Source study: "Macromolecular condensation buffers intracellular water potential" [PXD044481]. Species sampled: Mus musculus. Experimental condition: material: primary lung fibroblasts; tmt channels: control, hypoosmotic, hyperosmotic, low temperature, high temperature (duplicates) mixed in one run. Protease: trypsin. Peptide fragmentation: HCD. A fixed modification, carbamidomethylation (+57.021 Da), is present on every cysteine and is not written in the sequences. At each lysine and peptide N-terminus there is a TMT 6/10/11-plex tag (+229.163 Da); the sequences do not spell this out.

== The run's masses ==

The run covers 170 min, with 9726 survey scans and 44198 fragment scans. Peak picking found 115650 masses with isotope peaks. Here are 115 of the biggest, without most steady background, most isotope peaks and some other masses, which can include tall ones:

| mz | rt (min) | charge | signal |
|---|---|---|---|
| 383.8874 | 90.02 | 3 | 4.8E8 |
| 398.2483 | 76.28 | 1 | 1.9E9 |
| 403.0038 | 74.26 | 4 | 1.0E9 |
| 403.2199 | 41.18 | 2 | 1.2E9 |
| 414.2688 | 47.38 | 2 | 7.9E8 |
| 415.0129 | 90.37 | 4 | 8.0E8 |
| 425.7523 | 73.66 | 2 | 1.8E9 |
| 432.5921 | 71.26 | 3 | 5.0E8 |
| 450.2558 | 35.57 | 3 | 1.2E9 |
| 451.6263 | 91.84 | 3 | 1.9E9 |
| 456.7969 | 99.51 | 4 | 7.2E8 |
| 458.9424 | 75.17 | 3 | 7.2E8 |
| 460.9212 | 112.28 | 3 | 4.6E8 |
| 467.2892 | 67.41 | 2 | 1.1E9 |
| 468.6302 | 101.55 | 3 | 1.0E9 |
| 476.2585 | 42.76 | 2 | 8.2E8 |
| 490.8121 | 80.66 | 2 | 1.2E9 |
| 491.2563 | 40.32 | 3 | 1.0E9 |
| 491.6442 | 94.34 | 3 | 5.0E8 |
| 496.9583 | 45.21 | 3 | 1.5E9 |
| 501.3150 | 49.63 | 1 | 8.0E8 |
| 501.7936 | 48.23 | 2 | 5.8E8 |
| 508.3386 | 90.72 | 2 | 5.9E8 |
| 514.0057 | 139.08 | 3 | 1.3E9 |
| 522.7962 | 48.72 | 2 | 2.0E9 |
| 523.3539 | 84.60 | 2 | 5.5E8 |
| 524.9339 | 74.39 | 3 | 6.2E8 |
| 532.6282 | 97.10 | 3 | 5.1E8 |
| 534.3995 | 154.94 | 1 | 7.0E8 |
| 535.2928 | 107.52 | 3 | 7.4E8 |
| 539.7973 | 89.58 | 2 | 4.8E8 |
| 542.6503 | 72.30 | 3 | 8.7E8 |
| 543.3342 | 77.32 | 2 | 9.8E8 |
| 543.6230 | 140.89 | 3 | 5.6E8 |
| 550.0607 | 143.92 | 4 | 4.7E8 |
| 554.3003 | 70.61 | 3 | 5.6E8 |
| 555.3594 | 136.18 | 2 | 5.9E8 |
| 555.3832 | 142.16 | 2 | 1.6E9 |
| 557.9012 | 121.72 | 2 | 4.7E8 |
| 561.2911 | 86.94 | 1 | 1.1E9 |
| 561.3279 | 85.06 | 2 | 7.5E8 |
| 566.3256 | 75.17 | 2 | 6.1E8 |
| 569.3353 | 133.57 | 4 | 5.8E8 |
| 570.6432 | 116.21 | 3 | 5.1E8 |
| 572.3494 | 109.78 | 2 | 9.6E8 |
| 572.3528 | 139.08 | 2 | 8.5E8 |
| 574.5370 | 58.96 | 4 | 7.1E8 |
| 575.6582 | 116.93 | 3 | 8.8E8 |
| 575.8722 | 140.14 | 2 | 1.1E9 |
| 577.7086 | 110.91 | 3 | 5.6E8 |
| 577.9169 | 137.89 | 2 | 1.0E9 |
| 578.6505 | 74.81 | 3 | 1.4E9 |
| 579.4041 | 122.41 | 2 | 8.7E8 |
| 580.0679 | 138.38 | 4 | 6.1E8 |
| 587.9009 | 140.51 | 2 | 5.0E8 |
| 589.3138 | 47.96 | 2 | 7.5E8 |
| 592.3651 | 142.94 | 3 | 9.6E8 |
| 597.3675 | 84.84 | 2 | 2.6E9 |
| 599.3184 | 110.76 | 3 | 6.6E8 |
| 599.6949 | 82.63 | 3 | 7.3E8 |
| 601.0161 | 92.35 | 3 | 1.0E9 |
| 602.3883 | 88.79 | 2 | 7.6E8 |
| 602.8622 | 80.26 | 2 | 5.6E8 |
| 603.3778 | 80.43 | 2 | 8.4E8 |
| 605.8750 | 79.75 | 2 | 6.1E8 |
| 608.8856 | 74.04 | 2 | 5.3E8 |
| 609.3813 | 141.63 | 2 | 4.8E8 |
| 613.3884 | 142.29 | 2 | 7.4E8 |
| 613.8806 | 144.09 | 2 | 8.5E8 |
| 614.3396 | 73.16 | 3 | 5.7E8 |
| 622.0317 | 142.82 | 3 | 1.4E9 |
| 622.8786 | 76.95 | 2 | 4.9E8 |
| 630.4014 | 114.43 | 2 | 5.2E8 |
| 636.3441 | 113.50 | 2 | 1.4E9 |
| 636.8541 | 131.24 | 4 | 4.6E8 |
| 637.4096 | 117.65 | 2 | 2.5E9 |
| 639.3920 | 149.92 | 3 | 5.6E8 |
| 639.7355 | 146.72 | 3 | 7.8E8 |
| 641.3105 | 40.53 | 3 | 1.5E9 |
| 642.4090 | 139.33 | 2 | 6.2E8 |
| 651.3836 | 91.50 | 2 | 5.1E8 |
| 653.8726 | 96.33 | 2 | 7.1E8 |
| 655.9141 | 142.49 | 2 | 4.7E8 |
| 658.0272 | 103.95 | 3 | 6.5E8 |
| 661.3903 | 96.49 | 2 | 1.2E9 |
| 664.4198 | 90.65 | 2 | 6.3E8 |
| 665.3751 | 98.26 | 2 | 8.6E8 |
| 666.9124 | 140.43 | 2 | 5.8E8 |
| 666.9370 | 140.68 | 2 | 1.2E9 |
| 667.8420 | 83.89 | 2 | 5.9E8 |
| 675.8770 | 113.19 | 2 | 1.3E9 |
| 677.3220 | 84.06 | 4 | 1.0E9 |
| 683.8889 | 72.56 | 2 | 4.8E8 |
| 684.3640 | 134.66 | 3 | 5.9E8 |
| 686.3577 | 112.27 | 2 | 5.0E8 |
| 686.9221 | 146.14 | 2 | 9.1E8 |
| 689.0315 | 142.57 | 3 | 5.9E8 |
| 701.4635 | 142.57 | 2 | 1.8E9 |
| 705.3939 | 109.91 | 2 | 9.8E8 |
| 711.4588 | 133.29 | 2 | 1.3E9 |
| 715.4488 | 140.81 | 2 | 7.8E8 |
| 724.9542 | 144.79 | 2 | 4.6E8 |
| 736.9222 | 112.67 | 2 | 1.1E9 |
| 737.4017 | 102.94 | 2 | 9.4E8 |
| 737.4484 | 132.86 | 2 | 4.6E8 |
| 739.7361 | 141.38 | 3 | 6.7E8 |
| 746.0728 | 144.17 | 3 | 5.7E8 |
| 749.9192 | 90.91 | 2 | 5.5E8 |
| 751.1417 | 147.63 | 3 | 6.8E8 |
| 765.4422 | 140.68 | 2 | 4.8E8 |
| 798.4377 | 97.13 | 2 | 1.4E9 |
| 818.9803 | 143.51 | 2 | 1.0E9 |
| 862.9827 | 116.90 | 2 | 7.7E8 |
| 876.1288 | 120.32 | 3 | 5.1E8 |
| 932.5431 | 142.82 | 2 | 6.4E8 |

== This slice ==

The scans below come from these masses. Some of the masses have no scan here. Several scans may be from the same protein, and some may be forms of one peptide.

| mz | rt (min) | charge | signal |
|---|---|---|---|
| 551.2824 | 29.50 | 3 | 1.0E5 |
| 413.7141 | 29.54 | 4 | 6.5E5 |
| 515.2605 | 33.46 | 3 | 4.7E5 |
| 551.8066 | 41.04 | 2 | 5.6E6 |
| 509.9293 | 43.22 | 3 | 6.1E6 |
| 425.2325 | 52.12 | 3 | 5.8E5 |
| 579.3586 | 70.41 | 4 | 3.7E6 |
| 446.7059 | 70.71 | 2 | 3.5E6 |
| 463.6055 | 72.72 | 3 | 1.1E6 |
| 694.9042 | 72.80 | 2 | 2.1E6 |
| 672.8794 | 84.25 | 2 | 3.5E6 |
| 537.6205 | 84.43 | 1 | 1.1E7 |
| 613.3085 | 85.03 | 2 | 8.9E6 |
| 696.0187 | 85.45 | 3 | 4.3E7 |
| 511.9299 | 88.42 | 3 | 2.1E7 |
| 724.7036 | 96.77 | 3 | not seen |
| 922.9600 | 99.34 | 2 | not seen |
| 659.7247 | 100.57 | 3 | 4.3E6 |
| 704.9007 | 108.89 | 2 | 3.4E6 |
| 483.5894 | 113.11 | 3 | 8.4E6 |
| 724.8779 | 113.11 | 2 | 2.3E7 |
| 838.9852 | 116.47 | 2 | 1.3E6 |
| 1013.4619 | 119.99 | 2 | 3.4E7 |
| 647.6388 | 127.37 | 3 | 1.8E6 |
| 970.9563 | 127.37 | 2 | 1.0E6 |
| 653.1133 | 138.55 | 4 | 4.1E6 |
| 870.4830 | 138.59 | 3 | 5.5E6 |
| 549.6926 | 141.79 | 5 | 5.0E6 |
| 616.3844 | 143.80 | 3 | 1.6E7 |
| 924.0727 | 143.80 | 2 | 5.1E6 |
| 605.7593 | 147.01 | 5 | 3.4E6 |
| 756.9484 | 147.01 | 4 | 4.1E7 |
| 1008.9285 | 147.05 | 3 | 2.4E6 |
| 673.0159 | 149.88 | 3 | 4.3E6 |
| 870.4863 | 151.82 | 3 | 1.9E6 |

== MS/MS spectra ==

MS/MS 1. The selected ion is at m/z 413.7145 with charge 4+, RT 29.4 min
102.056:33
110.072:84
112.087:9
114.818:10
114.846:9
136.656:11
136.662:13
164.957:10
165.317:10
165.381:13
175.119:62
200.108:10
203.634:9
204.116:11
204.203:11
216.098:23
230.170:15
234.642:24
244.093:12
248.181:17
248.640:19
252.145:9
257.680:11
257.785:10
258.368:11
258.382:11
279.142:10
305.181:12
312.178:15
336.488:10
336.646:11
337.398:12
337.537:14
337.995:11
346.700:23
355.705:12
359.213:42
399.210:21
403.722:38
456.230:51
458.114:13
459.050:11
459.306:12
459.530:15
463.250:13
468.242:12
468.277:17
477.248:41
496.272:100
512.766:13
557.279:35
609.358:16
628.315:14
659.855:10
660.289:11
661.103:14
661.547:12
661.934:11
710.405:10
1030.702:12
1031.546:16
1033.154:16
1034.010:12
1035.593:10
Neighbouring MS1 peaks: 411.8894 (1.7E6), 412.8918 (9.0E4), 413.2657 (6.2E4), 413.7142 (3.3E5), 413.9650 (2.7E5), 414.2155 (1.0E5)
Marked peaks:
mz,ion
175.119,y1 +R
312.178,y2 +H
399.210,y3 +S
200.108,y3^2
456.230,y4 +G
557.279,y5 +T
279.142,y5^2
628.315,y6 +A
359.213,b1 +E
496.272,b2 +H
248.640,b2^2
609.358,b3 +L
305.181,b3^2
710.405,b4 +T
355.705,b4^2
477.248,b6^2 +NE
512.766,b7^2 +A
346.700,b4-18^2
403.722,b5-18^2
468.242,b6-18^2
468.277,a2
216.098,int(TN)
244.093,int(NE)
102.056,imm(E)
110.072,imm(H)
112.087,imm(R-17)
230.170,intact tag
Interpretation: EHLTNEAATGSHR, probability 99%
Source protein: Uveal autoantigen with coiled-coil domains and ankyrin repeats (Uaca, Q8CGB3)

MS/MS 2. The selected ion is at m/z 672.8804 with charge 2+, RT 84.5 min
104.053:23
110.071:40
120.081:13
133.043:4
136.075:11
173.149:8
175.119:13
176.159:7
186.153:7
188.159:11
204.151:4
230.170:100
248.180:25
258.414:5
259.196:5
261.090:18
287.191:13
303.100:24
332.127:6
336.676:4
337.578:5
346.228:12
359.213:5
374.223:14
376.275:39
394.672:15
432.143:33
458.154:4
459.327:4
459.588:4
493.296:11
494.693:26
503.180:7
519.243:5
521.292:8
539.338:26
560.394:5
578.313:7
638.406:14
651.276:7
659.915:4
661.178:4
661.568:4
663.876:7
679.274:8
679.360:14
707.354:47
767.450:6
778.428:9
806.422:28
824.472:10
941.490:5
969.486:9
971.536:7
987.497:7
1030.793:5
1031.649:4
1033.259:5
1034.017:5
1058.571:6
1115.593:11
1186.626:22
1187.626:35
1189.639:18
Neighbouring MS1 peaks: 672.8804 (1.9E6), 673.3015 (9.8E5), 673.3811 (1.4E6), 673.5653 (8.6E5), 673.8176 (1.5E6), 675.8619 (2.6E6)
Marked peaks:
mz,ion
376.275,y1 +K
539.338,y2 +Y
638.406,y3 +V
767.450,y4 +E
824.472,y5 +G
971.536,y6 +F
1058.571,y7 +S
287.191,b1 +G
374.223,b2 +S
521.292,b3 +F
578.313,b4 +G
707.354,b5 +E
806.422,b6 +V
969.486,b7 +Y
259.196,a1
346.228,a2
493.296,a3
679.360,a5
778.428,a6
941.490,a7
663.876,prec-18^2
120.081,imm(F)
136.075,imm(Y)
230.170,intact tag
Interpretation: GSFGEVYK, probability 99%
Source protein: Serine/threonine-protein kinase 25 (Stk25, Q9Z2W1)

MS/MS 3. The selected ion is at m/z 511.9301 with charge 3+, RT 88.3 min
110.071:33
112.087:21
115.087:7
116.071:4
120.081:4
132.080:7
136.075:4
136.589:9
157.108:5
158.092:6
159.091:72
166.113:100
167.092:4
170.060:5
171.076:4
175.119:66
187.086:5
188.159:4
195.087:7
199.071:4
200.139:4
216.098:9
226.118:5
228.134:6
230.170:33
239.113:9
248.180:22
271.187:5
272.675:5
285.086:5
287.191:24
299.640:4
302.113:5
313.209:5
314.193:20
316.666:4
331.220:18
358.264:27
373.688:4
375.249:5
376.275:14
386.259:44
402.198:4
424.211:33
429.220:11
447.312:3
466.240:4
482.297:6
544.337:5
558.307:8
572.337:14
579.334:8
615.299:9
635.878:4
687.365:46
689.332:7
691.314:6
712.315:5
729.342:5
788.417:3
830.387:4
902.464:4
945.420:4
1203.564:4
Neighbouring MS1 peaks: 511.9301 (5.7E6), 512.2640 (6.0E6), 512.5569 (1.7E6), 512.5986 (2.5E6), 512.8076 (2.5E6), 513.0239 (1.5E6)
Marked peaks:
mz,ion
175.119,y1 +R
331.220,y2 +R
166.113,y2^2
316.666,y4^2 +WD
373.688,y5^2 +N
424.211,y6^2 +T
287.191,b1 +G
386.259,b2 +V
572.337,b3 +W
687.365,b4 +D
788.417,b5 +T
1203.564,b8 +NWD
157.108,y1-18
158.092,y1-17
313.209,y2-18
314.193,y2-17
429.220,y3-17
615.299,y4-17
729.342,y5-17
830.387,y6-17
945.420,y7-17
358.264,a2
216.098,int(TN)
302.113,int(WD)
112.087,imm(R-17)
159.091,imm(W)
230.170,intact tag
Interpretation: GVWDTNWDRR, probability 99%
Source protein: Serine/threonine-protein phosphatase PGAM5, mitochondrial (Pgam5, Q8BX10)

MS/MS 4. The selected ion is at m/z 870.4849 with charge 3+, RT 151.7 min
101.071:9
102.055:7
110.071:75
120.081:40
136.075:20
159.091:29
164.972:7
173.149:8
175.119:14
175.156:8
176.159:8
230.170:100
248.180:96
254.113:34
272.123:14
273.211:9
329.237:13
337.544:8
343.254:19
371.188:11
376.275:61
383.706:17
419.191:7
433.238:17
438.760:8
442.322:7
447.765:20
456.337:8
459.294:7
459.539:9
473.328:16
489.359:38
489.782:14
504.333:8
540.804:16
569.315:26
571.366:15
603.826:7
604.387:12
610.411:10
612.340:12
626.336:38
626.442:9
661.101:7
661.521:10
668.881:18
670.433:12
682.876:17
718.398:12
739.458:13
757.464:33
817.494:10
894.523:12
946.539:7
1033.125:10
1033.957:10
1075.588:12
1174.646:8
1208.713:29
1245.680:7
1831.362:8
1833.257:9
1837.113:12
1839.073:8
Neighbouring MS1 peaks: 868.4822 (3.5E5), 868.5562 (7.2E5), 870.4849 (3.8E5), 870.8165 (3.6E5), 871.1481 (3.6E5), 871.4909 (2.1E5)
Marked peaks:
mz,ion
376.275,y1 +K
489.359,y2 +L
604.387,y3 +D
817.494,y5 +NV
946.539,y6 +E
1075.588,y7 +E
1174.646,y8 +V
1245.680,y9 +A
329.237,b1 +V
442.322,b2 +I
571.366,b3 +E
670.433,b4 +V
757.464,b5 +S
894.523,b6 +H
447.765,b6^2
540.804,b7^2 +W
569.315,b8^2 +G
626.336,b9^2 +N
682.876,b10^2 +I
718.398,b11^2 +A
739.458,b5-18
438.760,b6-18^2
102.055,imm(E)
110.071,imm(H)
159.091,imm(W)
230.170,intact tag
Interpretation: VIEVSHWGNIAVEENVDLK, probability 99%
Source protein: Dolichyl-diphosphooligosaccharide--protein glycosyltransferase subunit 1 (Rpn1, Q91YQ5)

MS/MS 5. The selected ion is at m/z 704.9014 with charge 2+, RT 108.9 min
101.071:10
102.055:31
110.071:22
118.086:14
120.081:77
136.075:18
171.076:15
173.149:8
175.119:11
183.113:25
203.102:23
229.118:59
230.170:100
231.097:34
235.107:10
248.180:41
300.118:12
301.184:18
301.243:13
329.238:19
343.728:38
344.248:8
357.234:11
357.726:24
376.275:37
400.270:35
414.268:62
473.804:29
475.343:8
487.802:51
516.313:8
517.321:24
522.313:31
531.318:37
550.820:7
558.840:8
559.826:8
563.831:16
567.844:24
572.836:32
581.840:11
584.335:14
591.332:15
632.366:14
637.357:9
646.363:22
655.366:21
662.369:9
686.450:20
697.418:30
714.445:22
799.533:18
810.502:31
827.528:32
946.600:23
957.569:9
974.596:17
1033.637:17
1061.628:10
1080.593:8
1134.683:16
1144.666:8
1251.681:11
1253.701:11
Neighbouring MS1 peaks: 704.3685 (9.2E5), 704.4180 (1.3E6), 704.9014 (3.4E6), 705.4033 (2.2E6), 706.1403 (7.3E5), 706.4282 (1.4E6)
Marked peaks:
mz,ion
118.086,y1 +V
714.445,b4
827.528,b5 +L
414.268,b5^2
974.596,b6 +F
487.802,b6^2
1061.628,b7 +S
531.318,b7^2
581.840,b8^2 +T
646.363,b9^2 +E
229.118,y2-18
584.335,b3-17
697.418,b4-17
810.502,b5-17
957.569,b6-17
522.313,b7-18^2
1144.666,b8-18
572.836,b8-18^2
637.357,b9-18^2
686.450,a4
799.533,a5
946.600,a6
1033.637,a7
101.071,imm(Q)
102.055,imm(E)
120.081,imm(F)
230.170,intact tag
Interpretation: RQSILFSTEV, probability 99%
Source protein: Breakpoint cluster region protein (Bcr, Q6PAJ1)

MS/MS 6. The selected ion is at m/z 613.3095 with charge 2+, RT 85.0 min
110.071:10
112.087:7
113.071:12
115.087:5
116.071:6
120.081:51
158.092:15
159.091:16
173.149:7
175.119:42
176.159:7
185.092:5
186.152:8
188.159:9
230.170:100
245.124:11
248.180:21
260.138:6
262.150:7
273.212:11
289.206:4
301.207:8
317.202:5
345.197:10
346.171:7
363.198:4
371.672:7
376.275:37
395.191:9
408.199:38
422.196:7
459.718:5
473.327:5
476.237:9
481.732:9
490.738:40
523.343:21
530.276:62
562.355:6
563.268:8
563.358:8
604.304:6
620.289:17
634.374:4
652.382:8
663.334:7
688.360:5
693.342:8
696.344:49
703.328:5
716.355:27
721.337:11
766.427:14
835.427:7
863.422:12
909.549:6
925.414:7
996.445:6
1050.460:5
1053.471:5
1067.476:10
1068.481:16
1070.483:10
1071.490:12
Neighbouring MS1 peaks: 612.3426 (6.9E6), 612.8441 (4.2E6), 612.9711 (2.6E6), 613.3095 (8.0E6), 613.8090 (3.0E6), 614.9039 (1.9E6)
Marked peaks:
mz,ion
175.119,y1 +R
262.150,y2 +S
363.198,y3 +T
696.344,y5 +WF
925.414,y8 +GGD
301.207,b1 +A
530.276,b4 +GGD
716.355,b5 +W
863.422,b6 +F
158.092,y1-17
245.124,y2-17
346.171,y3-17
273.212,a1
688.360,a5
835.427,a6
604.304,prec-18^2
112.087,imm(R-17)
120.081,imm(F)
159.091,imm(W)
230.170,intact tag
Interpretation: AGGDWFTSR, probability 99%
Source protein: Serine/threonine-protein phosphatase 2A 65 kDa regulatory subunit A alpha isoform (Ppp2r1a, Q76MZ3)

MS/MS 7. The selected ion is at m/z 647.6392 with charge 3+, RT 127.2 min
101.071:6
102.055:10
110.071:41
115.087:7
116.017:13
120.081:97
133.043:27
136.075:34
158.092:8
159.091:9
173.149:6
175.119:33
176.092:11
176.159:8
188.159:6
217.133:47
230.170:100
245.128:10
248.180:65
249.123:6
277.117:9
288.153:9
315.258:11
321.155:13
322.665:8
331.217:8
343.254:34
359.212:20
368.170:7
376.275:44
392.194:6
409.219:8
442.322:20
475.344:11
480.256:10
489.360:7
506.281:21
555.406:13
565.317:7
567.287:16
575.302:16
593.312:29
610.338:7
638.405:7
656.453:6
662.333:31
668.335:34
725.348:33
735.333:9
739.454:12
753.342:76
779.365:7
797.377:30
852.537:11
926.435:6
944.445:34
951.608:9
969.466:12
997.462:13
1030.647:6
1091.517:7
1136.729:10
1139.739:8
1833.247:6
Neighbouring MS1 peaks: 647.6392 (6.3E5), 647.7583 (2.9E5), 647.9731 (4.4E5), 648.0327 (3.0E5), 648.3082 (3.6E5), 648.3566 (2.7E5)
Marked peaks:
mz,ion
175.119,y1 +R
409.219,y3 +AY
480.256,y4 +A
567.287,y5 +S
668.335,y6 +T
797.377,y7 +E
944.445,y8 +F
1091.517,y9 +F
359.212,b1 +E
506.281,b2 +F
593.312,b3 +S
753.342,b4 +C
997.462,b6 +PF
158.092,y1-17
321.155,y2-17
392.194,y3-17
779.365,y7-18
926.435,y8-18
575.302,b3-18
735.333,b4-18
331.217,a1
565.317,a3
725.348,a4
969.466,a6
217.133,int(PF-28)
245.128,int(PF)
249.123,int(FE-28)
277.117,int(FE)
102.055,imm(E)
120.081,imm(F)
133.043,imm(C(cam))
136.075,imm(Y)
230.170,intact tag
Interpretation: EFSCPFFETSAAYR, probability 99%
Source protein: GTP-binding protein Rit1 (Rit1, P70426)

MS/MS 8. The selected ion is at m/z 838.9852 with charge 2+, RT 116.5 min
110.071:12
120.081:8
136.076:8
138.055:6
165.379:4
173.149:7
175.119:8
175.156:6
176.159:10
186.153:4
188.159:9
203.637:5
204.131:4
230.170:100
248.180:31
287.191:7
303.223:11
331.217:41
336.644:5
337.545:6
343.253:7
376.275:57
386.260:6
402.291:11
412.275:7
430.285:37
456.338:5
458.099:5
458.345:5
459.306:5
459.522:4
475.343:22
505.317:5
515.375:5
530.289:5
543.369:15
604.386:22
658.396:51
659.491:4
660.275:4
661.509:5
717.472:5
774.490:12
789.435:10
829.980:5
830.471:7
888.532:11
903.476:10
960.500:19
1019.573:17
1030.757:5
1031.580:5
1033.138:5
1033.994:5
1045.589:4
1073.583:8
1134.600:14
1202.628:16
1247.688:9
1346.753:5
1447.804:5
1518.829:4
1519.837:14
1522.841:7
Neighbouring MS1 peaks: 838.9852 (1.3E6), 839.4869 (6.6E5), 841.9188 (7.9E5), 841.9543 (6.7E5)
Marked peaks:
mz,ion
376.275,y1 +K
475.343,y2 +V
604.386,y3 +E
717.472,y4 +I
774.490,y5 +G
888.532,y6 +N
1019.573,y7 +M
1134.600,y8 +D
1247.688,y9 +I
1346.753,y10 +V
331.217,b1 +T
430.285,b2 +V
543.369,b3 +I
658.396,b4 +D
789.435,b5 +M
903.476,b6 +N
960.500,b7 +G
1073.583,b8 +I
1202.628,b9 +E
412.275,b2-18
303.223,a1
402.291,a2
515.375,a3
1045.589,a8
829.980,prec-18^2
830.471,prec-17^2
230.170,intact tag
Interpretation: TVIDMNGIEVK, probability 99%
Source protein: Breakpoint cluster region protein (Bcr, Q6PAJ1)

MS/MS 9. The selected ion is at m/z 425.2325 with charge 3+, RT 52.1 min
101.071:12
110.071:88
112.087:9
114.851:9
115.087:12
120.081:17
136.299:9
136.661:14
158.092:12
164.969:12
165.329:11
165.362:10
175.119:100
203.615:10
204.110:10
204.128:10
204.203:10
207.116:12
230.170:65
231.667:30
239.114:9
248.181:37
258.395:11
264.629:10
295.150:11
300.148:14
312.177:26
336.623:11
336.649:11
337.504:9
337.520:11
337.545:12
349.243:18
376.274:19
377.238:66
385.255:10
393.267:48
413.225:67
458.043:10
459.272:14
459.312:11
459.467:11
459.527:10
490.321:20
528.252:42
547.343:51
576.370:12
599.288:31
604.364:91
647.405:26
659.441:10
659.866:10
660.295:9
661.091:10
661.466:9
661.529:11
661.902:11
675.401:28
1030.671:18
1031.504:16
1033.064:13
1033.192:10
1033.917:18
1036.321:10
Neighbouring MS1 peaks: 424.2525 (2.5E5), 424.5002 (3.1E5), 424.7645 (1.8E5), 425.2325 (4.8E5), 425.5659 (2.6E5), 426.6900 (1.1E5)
Marked peaks:
mz,ion
175.119,y1 +R
312.177,y2 +H
413.225,y3 +T
207.116,y3^2
528.252,y4 +D
264.629,y4^2
599.288,y5 +A
300.148,y5^2
377.238,b1 +F
490.321,b2 +I
547.343,b3 +G
604.364,b4 +G
675.401,b5 +A
158.092,y1-17
295.150,y2-17
349.243,a1
576.370,a4
647.405,a5
239.114,int(TH)
110.071,imm(H)
112.087,imm(R-17)
120.081,imm(F)
230.170,intact tag
Interpretation: FIGGAADTHR, probability 99%
Source protein: Glutaredoxin-2, mitochondrial (Glrx2, Q923X4)

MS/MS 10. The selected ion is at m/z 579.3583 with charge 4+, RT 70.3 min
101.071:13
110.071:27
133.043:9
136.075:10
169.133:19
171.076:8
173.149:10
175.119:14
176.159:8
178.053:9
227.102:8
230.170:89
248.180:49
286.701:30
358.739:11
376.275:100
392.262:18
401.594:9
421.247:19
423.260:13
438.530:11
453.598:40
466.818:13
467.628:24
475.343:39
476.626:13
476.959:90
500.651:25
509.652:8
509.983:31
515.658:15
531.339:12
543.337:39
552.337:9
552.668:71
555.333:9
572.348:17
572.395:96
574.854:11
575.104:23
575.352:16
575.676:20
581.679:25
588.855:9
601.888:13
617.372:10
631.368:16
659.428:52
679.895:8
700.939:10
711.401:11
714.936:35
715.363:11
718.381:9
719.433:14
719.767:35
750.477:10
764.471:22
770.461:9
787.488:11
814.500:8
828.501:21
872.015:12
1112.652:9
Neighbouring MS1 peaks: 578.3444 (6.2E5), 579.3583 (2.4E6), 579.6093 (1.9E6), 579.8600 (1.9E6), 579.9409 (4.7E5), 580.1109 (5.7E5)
Marked peaks:
mz,ion
376.275,y1 +K
475.343,y2 +V
572.395,y3 +P
286.701,y3^2
659.428,y4 +S
787.488,y5 +Q
1112.652,y8 +PEV
358.739,b2^2 +KE
423.260,b3^2 +E
601.888,b4^2 +K
401.594,b4^3
714.936,b6^2 +PE
476.959,b6^3
764.471,b7^2 +V
509.983,b7^3
828.501,b8^2 +Q
552.668,b8^3
872.015,b9^2 +S
581.679,b9^3
770.461,y5-17
574.854,prec-18^4
575.104,prec-17^4
227.102,int(PE)
101.071,imm(Q)
230.170,intact tag
575.352,prec-17^4 M+1
Interpretation: KEEKPEVQSPVK, probability 99%
Source protein: (E3-independent) E2 ubiquitin-conjugating enzyme UBE2O (Ube2o, Q6ZPJ3)

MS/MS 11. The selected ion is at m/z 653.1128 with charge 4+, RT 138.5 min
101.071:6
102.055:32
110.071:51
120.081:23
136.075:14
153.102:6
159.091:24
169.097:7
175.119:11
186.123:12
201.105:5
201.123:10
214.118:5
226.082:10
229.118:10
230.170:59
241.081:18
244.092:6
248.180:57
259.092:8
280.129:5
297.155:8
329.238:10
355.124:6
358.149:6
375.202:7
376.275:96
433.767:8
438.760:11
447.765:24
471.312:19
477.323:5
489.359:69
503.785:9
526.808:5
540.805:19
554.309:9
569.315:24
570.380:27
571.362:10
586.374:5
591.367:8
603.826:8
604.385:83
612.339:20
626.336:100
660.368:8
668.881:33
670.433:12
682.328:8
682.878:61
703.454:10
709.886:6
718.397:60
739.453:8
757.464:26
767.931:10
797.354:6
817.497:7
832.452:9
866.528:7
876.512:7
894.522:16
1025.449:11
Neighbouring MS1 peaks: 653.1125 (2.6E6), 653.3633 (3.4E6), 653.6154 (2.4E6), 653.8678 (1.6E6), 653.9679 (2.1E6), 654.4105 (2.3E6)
Same neutral mass as scan 4, in a different charge state, but 13 min earlier. Shared peaks include scan 4's b8^2, b9^2, b10^2, b11^2, y1, y2, y3 and y5.
Marked peaks:
mz,ion
376.275,y1 +K
489.359,y2 +L
604.385,y3 +D
703.454,y4 +V
817.497,y5 +N
329.238,b1 +V
571.362,b3 +IE
670.433,b4 +V
757.464,b5 +S
894.522,b6 +H
447.765,b6^2
540.805,b7^2 +W
569.315,b8^2 +G
626.336,b9^2 +N
682.878,b10^2 +I
718.397,b11^2 +A
767.931,b12^2 +V
832.452,b13^2 +E
586.374,y3-18
739.453,b5-18
876.512,b6-18
438.760,b6-18^2
709.886,b11-17^2
866.528,a6
186.123,int(NV-28)
201.123,int(EV-28)
214.118,int(NV)
226.082,int(EN-18)
229.118,int(EV)
241.081,int(EE-18)
244.092,int(EN)
259.092,int(EE)
358.149,int(WGN)
102.055,imm(E)
110.071,imm(H)
159.091,imm(W)
230.170,intact tag
Interpretation: VIEVSHWGNIAVEENVDLK, probability 99%
Source protein: Dolichyl-diphosphooligosaccharide--protein glycosyltransferase subunit 1 (Rpn1, Q91YQ5)

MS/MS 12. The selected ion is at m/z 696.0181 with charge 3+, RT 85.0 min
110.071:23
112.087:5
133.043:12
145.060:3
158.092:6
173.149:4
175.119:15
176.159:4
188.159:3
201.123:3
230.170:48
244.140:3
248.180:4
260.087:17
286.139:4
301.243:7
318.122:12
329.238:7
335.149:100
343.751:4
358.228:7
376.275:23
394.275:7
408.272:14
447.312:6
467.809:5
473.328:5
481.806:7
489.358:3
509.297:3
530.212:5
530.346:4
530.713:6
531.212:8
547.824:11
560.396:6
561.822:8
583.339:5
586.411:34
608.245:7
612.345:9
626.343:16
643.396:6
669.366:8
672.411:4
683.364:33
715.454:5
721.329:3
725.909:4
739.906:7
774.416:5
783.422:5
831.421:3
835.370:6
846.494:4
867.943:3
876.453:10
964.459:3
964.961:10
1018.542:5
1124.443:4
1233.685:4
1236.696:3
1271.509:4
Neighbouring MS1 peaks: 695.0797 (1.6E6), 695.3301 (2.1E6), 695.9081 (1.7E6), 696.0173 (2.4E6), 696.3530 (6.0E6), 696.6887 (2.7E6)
Marked peaks:
mz,ion
175.119,y1 +R
335.149,y2 +C
608.245,y5 +SAD
721.329,y6 +L
835.370,y7 +N
1124.443,y9 +CE
1271.509,y10 +F
329.238,b1 +V
343.751,b2^2 +K
408.272,b3^2 +E
481.806,b4^2 +F
561.822,b5^2 +C
626.343,b6^2 +E
683.364,b7^2 +N
739.906,b8^2 +L
783.422,b9^2 +S
876.453,b11^2 +AD
158.092,y1-17
318.122,y2-17
774.416,b9-18^2
867.943,b11-17^2
301.243,a1
201.123,int(LS)
112.087,imm(R-17)
133.043,imm(C(cam))
230.170,intact tag
Interpretation: VKEFCENLSADCR, probability 99%
Source protein: Serine/threonine-protein phosphatase 2A 65 kDa regulatory subunit A alpha isoform (Ppp2r1a, Q76MZ3)

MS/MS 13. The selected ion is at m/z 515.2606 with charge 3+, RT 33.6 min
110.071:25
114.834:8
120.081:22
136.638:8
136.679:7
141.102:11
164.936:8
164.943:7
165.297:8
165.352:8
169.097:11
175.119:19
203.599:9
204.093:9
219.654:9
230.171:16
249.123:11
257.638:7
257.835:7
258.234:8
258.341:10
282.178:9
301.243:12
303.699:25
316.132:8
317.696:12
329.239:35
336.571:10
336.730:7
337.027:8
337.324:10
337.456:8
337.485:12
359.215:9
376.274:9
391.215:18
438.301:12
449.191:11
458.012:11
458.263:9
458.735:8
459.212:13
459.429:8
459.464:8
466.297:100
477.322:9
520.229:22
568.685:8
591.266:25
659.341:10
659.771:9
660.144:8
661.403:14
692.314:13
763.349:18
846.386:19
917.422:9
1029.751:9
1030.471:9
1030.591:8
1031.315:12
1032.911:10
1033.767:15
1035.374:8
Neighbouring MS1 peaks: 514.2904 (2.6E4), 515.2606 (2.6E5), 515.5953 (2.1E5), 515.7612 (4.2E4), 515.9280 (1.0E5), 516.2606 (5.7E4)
Marked peaks:
mz,ion
175.119,y1 +R
449.191,y4 +GGC
520.229,y5 +A
591.266,y6 +A
692.314,y7 +T
763.349,y8 +A
329.239,b1 +V
466.297,b2 +H
282.178,b3^2 +P
317.696,b4^2 +A
391.215,b5^2 +M(ox)
846.386,y9-64
917.422,y10-64
301.243,a1
438.301,a2
316.132,int(PAM(ox))
110.071,imm(H)
230.171,intact tag
Interpretation: VHPAM(ox)ATAAGGCR, probability 99%
Source protein: Splicing factor 1 (Sf1, F6SRV1)

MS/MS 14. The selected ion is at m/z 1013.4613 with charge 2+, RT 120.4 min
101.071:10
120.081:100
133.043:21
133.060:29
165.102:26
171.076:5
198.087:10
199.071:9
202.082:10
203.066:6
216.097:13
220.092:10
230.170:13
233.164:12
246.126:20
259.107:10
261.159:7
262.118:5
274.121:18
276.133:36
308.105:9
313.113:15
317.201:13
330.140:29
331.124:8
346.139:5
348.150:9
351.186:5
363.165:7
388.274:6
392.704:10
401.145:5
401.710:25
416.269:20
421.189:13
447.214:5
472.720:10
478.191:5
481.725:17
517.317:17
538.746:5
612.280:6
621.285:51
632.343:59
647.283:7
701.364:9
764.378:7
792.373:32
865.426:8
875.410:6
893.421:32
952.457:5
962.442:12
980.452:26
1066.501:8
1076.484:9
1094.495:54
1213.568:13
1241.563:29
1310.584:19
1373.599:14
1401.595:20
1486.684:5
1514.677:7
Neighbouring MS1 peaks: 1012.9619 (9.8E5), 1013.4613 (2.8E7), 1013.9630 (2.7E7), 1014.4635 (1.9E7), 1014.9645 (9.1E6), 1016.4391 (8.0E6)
Marked peaks: none
Interpretation: not identified

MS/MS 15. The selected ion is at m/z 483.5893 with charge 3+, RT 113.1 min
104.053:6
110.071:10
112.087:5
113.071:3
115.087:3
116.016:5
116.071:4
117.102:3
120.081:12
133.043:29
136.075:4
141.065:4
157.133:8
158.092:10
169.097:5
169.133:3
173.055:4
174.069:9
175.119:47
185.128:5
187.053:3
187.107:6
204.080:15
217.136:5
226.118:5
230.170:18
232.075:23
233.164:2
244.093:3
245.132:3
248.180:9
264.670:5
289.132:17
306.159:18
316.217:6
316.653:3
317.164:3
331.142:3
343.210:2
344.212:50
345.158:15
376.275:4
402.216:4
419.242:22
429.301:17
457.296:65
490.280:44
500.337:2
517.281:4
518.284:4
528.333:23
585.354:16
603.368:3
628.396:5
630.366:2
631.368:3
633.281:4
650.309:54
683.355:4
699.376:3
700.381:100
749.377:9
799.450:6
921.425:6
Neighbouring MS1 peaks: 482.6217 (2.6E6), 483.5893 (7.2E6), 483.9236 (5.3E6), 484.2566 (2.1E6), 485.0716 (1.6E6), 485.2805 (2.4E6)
Marked peaks:
mz,ion
175.119,y1 +R
306.159,y2 +M
419.242,y3 +I
490.280,y4 +A
650.309,y5 +C
749.377,y6 +V
921.425,y8 +GD
344.212,b1 +N
457.296,b2 +L
528.333,b3 +A
585.354,b4 +G
700.381,b5 +D
799.450,b6 +V
158.092,y1-17
289.132,y2-17
402.216,y3-17
633.281,y5-17
683.355,b5-17
316.217,a1
429.301,a2
500.337,a3
157.133,int(LA-28)
173.055,int(GD)
185.128,int(LA)
204.080,int(CA-28)
217.136,int(IM-28)
232.075,int(CA)
244.093,int(AGD)
245.132,int(IM)
331.142,int(VCA)
345.158,int(CAI)
104.053,imm(M)
112.087,imm(R-17)
133.043,imm(C(cam))
230.170,intact tag
Interpretation: NLAGDVCAIMR, probability 99%
Source protein: SWI/SNF complex subunit SMARCC2 (Smarcc2, Q6PDG5)

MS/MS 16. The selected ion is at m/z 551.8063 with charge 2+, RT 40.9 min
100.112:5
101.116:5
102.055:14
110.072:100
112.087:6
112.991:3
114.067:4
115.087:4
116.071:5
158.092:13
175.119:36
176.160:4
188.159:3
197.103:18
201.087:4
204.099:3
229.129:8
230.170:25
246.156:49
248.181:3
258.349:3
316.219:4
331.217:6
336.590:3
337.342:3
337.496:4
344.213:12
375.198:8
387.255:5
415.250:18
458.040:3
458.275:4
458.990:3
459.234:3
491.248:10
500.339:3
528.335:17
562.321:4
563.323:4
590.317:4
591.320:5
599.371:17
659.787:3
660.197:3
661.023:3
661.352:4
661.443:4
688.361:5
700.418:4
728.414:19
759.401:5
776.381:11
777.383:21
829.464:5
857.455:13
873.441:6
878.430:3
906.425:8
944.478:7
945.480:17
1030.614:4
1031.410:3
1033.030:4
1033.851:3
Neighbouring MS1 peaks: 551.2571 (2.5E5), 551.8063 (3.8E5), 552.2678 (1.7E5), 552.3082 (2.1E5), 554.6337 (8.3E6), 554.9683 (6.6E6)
Marked peaks:
mz,ion
175.119,y1 +R
246.156,y2 +A
375.198,y3 +E
688.361,y6 +LAE
759.401,y7 +A
344.213,b1 +N
415.250,b2 +A
528.335,b3 +L
599.371,b4 +A
728.414,b5 +E
857.455,b6 +E
158.092,y1-17
229.129,y2-17
316.219,a1
387.255,a2
500.339,a3
700.418,a5
829.464,a6
102.055,imm(E)
112.087,imm(R-17)
230.170,intact tag
Interpretation: NALAEEAR, probability 99%
Source protein: Uveal autoantigen with coiled-coil domains and ankyrin repeats (Uaca, Q8CGB3)

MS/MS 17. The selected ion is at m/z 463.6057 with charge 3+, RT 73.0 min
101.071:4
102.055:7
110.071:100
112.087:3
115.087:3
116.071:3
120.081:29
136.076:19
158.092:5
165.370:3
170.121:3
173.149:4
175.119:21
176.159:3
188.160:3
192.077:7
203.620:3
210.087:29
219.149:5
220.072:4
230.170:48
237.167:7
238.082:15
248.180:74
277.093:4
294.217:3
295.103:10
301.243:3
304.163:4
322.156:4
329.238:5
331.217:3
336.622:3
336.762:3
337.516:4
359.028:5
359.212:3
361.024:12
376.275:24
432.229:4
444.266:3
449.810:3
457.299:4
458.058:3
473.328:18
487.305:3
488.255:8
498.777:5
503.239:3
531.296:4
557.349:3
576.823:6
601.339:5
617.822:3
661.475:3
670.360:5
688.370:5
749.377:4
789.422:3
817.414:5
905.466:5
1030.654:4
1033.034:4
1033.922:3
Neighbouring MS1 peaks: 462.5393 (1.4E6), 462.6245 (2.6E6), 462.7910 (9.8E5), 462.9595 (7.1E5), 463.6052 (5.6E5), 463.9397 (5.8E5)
Marked peaks:
mz,ion
376.275,y1 +K
473.328,y2 +P
237.167,y2^2
359.212,b1 +E
488.255,b2 +E
601.339,b3 +I
688.370,b4 +S
817.414,b5 +E
670.360,b4-18
331.217,a1
789.422,a5
102.055,imm(E)
230.170,intact tag
Interpretation: EEISEVPK, probability 90%
Source protein: SWI/SNF complex subunit SMARCC2 (Smarcc2, Q6PDG5)

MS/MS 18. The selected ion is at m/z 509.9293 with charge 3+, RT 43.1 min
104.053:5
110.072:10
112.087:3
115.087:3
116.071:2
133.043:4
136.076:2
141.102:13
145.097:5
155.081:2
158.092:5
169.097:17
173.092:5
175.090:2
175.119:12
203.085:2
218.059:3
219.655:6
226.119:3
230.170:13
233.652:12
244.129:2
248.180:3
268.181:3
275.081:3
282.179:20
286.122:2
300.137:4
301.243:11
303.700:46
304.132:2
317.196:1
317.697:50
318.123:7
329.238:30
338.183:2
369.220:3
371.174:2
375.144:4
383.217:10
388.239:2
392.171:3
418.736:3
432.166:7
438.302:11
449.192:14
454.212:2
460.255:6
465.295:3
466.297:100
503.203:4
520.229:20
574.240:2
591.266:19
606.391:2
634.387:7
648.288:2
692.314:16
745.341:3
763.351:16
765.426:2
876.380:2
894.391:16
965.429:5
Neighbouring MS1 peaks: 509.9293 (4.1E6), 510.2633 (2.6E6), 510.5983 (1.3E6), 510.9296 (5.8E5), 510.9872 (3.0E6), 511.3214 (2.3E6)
Compared with scan 13, this peptide measures about 15.99 Da lighter. Recurring here: that scan's b3^2, b4^2, y1, y4, y5, y6, y7 and y8. Shifted by that mass, divided by the ion's charge: that scan's b5^2 to 383.217.
Marked peaks:
mz,ion
175.119,y1 +R
392.171,y3 +GC
449.192,y4 +G
520.229,y5 +A
591.266,y6 +A
692.314,y7 +T
763.351,y8 +A
894.391,y9 +M
965.429,y10 +A
329.238,b1 +V
466.297,b2 +H
233.652,b2^2
282.179,b3^2 +P
634.387,b4 +A
317.697,b4^2
765.426,b5 +M
383.217,b5^2
418.736,b6^2 +A
158.092,y1-17
318.123,y2-17
375.144,y3-17
432.166,y4-17
503.203,y5-17
574.240,y6-17
745.341,y8-18
876.380,y9-18
460.255,b7-18^2
301.243,a1
438.302,a2
606.391,a4
141.102,int(PA-28)
145.097,int(AT-28)
155.081,int(AT-18)
169.097,int(PA)
173.092,int(AT)
175.090,int(AM-28)
203.085,int(AM)
218.059,int(GC)
226.119,int(ATA-18)
244.129,int(ATA)
275.081,int(GGC)
286.122,int(MAT-18)
300.137,int(PAM)
304.132,int(MAT)
371.174,int(PAMA)
104.053,imm(M)
110.072,imm(H)
112.087,imm(R-17)
133.043,imm(C(cam))
230.170,intact tag
Interpretation: VHPAMATAAGGCR, probability 99%
Source protein: Splicing factor 1 (Sf1, F6SRV1)

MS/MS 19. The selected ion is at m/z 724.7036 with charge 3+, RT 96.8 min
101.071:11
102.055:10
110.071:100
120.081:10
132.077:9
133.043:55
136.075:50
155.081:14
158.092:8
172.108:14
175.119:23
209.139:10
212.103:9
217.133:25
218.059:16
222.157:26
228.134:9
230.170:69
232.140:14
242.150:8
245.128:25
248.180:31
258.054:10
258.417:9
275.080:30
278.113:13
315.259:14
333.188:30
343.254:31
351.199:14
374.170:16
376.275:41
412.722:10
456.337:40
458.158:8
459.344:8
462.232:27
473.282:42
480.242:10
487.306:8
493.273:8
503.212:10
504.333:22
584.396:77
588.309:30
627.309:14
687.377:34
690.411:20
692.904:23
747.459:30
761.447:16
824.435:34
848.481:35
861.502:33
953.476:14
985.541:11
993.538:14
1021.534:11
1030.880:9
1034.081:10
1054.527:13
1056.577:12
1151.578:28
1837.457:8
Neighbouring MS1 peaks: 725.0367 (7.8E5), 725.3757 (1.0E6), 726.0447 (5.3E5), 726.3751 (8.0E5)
Marked peaks:
mz,ion
175.119,y1 +R
232.140,y2 +G
473.282,y4 +LQ
588.309,y5 +D
687.377,y6 +V
824.435,y7 +H
412.722,y7^2
953.476,y8 +E
1054.527,y9 +T
1151.578,y10 +P
343.254,b1 +L
456.337,b2 +L
584.396,b3 +Q
747.459,b4 +Y
861.502,b5 +N
1021.534,b6 +C
158.092,y1-17
315.259,a1
993.538,a6
242.150,int(LQ)
275.080,int(NC)
278.113,int(YN)
101.071,imm(Q)
102.055,imm(E)
110.071,imm(H)
133.043,imm(C(cam))
136.075,imm(Y)
230.170,intact tag
Interpretation: LLQYNCPTEHVDLQGR, probability 99%
Source protein: Uveal autoantigen with coiled-coil domains and ankyrin repeats (Uaca, Q8CGB3)

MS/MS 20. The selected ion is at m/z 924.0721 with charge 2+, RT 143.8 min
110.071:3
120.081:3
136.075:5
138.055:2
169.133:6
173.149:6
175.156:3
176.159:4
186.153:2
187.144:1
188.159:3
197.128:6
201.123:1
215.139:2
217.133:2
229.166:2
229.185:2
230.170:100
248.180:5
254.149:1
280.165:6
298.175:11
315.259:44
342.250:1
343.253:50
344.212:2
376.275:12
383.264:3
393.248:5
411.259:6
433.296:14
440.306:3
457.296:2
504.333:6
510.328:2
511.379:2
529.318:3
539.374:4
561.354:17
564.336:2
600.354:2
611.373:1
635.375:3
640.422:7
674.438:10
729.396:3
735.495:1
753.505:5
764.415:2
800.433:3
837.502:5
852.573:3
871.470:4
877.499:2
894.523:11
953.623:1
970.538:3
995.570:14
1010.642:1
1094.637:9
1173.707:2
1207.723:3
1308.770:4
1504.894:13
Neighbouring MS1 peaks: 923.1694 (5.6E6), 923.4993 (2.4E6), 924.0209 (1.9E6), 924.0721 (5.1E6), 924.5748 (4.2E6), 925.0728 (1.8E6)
Marked peaks:
mz,ion
376.275,y1 +K
433.296,y2 +G
504.333,y3 +A
561.354,y4 +G
674.438,y5 +L
837.502,y6 +Y
894.523,y7 +G
995.570,y8 +T
1094.637,y9 +V
1207.723,y10 +I
1308.770,y11 +T
1504.894,y13 +PV
343.253,b1 +I
440.306,b2 +P
539.374,b3 +V
640.422,b4 +T
753.505,b5 +I
852.573,b6 +V
953.623,b7 +T
1010.642,b8 +G
1173.707,b9 +Y
877.499,y7-17
735.495,b5-18
315.259,a1
511.379,a3
169.133,int(PV-28)
187.144,int(TI-28)
197.128,int(PV)
201.123,int(VT)
215.139,int(TI)
280.165,int(PVT-18)
298.175,int(PVT)
411.259,int(PVTI)
510.328,int(PVTIV)
611.373,int(PVTIVT)
136.075,imm(Y)
230.170,intact tag
Interpretation: IPVTIVTGYLGAGK, probability 99%
Source protein: Zinc-regulated GTPase metalloprotein activator 1 (Zng1, Q8VEH6)
Likely co-fragmented peptide: IGEAEAAVIEAMGK/2 at m/z 924.02, with b3 529.318, y3 564.336, b4 600.354, y4 635.375, b5 729.396, y5 764.415, b6 800.433, b7 871.470, b8 970.538

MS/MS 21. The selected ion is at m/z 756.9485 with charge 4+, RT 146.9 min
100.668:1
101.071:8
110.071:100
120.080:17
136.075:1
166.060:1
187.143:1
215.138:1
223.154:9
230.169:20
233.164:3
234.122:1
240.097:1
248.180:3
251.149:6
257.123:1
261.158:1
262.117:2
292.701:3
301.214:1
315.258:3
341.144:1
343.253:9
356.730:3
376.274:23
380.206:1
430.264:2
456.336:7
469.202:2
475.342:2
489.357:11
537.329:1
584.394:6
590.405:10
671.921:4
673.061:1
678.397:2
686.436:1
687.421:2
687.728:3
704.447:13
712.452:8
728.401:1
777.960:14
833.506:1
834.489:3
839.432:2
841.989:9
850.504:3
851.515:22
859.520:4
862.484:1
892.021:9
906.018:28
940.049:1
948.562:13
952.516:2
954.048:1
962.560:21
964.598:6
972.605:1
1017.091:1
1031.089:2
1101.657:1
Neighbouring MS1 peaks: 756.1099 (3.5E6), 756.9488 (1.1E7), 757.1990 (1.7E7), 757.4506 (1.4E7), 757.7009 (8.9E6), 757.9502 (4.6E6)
Marked peaks:
mz,ion
376.274,y1 +K
489.357,y2 +L
590.405,y3 +T
704.447,y4 +N
851.515,y5 +F
964.598,y6 +I
1101.657,y7 +H
343.253,b1 +L
456.336,b2 +I
584.394,b3 +Q
712.452,b4 +Q
859.520,b5 +F
972.605,b6 +L
671.921,b9^2 +TLR
777.960,b11^2 +PD
841.989,b12^2 +Q
906.018,b13^2 +Q
962.560,b14^2 +L
1031.089,b15^2 +H
687.728,b15^3
686.436,y4-18
687.421,y4-17
833.506,y5-18
834.489,y5-17
954.048,b14-17^2
315.258,a1
187.143,int(LT-28)
215.138,int(LT)
223.154,int(LH-28)
233.164,int(FL-28)
234.122,int(FN-28)
251.149,int(LH)
257.123,int(QQ)
261.158,int(FL)
262.117,int(FN)
341.144,int(PDQ)
469.202,int(PDQQ)
101.071,imm(Q)
110.071,imm(H)
120.080,imm(F)
230.169,intact tag
Interpretation: LIQQFLTLRPDQQLHIFNTLK, probability 99%
Source protein: Phosphatidate cytidylyltransferase 2 (Cds2, Q99L43)

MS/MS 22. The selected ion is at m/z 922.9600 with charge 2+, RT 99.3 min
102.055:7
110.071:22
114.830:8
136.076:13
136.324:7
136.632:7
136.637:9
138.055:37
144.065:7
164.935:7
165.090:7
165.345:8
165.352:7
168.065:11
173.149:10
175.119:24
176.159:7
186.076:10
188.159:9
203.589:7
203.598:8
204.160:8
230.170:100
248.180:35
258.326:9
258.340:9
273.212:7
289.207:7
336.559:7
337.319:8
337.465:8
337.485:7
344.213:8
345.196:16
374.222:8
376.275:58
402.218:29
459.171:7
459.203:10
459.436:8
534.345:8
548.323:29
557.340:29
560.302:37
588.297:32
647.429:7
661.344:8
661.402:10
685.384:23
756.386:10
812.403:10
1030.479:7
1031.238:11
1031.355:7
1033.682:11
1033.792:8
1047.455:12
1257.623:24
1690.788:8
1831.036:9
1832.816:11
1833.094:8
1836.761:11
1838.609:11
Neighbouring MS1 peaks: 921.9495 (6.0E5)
Marked peaks:
mz,ion
376.275,y1 +K
548.323,y3 +GD
685.384,y4 +H
1257.623,y9
345.196,b1 +D
402.218,b2 +G
588.297,b3 +W
756.386,b5 +PA
1047.455,b7 +MC
374.222,a2
560.302,a3
110.071,imm(H)
230.170,intact tag
Interpretation: DGWPAMCIHGDK, probability 99%
Source protein: Probable ATP-dependent RNA helicase DDX17 (Ddx17, Q501J6)

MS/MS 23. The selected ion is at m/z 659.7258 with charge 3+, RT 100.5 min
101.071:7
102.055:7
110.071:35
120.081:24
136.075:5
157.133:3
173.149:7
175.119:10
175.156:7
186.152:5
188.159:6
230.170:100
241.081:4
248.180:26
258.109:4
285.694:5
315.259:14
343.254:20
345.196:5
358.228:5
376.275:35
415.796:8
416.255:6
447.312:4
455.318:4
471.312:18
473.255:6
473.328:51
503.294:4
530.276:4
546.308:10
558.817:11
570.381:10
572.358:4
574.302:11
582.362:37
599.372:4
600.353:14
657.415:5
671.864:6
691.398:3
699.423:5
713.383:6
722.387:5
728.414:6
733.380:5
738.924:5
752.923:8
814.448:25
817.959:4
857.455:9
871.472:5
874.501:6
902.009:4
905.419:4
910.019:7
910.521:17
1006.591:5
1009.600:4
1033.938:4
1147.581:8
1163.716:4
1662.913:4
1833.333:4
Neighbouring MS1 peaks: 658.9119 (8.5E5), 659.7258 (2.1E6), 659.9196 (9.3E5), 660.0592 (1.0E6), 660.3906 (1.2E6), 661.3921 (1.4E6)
Marked peaks:
mz,ion
376.275,y1 +K
473.328,y2 +P
415.796,y3^2 +K
1163.716,y6 +GFE
582.362,y6^2
817.959,y10^2
343.254,b1 +L
471.312,b2 +Q
600.353,b3 +E
699.423,b4 +V
814.448,b5 +D
871.472,b6 +G
1147.581,b8 +FE
752.923,b9^2 +K
455.318,y2-18
315.259,a1
572.358,a3
258.109,int(QE)
691.398,int(GFEK)
101.071,imm(Q)
102.055,imm(E)
120.081,imm(F)
230.170,intact tag
Interpretation: LQEVDGFEKPK, probability 99%
Source protein: rRNA N(6)-adenosine-methyltransferase METTL5 (Mettl5, Q8K1A0)

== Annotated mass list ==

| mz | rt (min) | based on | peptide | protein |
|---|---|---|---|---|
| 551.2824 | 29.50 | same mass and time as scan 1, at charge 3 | EHLTNEAATGSHR | Uaca |
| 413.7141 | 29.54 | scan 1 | EHLTNEAATGSHR | Uaca |
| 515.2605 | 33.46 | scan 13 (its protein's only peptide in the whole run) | VHPAM(ox)ATAAGGCR | Sf1 (rests on one peptide) |
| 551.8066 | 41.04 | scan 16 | NALAEEAR | Uaca |
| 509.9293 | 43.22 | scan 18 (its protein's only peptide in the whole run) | VHPAMATAAGGCR | Sf1 (rests on one peptide) |
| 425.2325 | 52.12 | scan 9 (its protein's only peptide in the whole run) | FIGGAADTHR | Glrx2 (rests on one peptide) |
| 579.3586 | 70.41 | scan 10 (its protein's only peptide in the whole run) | KEEKPEVQSPVK | Ube2o (rests on one peptide) |
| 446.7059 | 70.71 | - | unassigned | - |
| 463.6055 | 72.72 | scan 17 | EEISEVPK | Smarcc2 |
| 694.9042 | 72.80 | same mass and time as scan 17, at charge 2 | EEISEVPK | Smarcc2 |
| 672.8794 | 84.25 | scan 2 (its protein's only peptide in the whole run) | GSFGEVYK | Stk25 (rests on one peptide) |
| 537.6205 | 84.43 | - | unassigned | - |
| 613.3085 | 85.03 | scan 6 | AGGDWFTSR | Ppp2r1a |
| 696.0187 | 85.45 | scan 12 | VKEFCENLSADCR | Ppp2r1a |
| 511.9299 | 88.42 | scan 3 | GVWDTNWDRR | Pgam5 |
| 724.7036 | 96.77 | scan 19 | LLQYNCPTEHVDLQGR | Uaca |
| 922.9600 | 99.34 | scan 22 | DGWPAMCIHGDK | Ddx17 |
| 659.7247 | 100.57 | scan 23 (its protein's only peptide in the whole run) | LQEVDGFEKPK | Mettl5 (rests on one peptide) |
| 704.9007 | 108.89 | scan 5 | RQSILFSTEV | Bcr |
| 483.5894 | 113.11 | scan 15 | NLAGDVCAIMR | Smarcc2 |
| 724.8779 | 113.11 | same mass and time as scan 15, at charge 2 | NLAGDVCAIMR | Smarcc2 |
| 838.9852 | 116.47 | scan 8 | TVIDMNGIEVK | Bcr |
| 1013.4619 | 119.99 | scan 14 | unassigned | - |
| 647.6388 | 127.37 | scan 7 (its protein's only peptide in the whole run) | EFSCPFFETSAAYR | Rit1 (rests on one peptide) |
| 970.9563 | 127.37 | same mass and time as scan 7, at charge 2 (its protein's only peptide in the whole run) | EFSCPFFETSAAYR | Rit1 (rests on one peptide) |
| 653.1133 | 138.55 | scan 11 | VIEVSHWGNIAVEENVDLK | Rpn1 |
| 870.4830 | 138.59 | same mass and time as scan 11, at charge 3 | VIEVSHWGNIAVEENVDLK | Rpn1 |
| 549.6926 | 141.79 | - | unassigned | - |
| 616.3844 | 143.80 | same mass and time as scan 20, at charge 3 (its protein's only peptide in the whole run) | IPVTIVTGYLGAGK | Zng1 (rests on one peptide) |
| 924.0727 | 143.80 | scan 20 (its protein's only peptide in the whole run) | IPVTIVTGYLGAGK | Zng1 (rests on one peptide) |
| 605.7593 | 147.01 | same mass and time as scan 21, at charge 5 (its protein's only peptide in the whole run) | LIQQFLTLRPDQQLHIFNTLK | Cds2 (rests on one peptide) |
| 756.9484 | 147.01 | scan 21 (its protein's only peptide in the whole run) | LIQQFLTLRPDQQLHIFNTLK | Cds2 (rests on one peptide) |
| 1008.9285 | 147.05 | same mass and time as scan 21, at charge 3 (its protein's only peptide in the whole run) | LIQQFLTLRPDQQLHIFNTLK | Cds2 (rests on one peptide) |
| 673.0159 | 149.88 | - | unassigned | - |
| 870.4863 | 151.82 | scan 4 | VIEVSHWGNIAVEENVDLK | Rpn1 |

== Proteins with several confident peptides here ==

- Scans 1, 16 and 19: 3 peptides of Uveal autoantigen with coiled-coil domains and ankyrin repeats (Uaca, Q8CGB3). These scans cover residues 122-137, 530-542 and 1050-1057 of its 1411 residues.
- Scans 5 and 8: 2 peptides of Breakpoint cluster region protein (Bcr, Q6PAJ1). These scans cover residues 1017-1027 and 1261-1270 of its 1270 residues.
- Scans 6 and 12: 2 peptides of Serine/threonine-protein phosphatase 2A 65 kDa regulatory subunit A alpha isoform (Ppp2r1a, Q76MZ3). These scans cover residues 136-144 and 306-318 of its 589 residues.
- Scans 15 and 17: 2 peptides of SWI/SNF complex subunit SMARCC2 (Smarcc2, Q6PDG5). These scans cover residues 489-499 and 788-795 of its 1213 residues.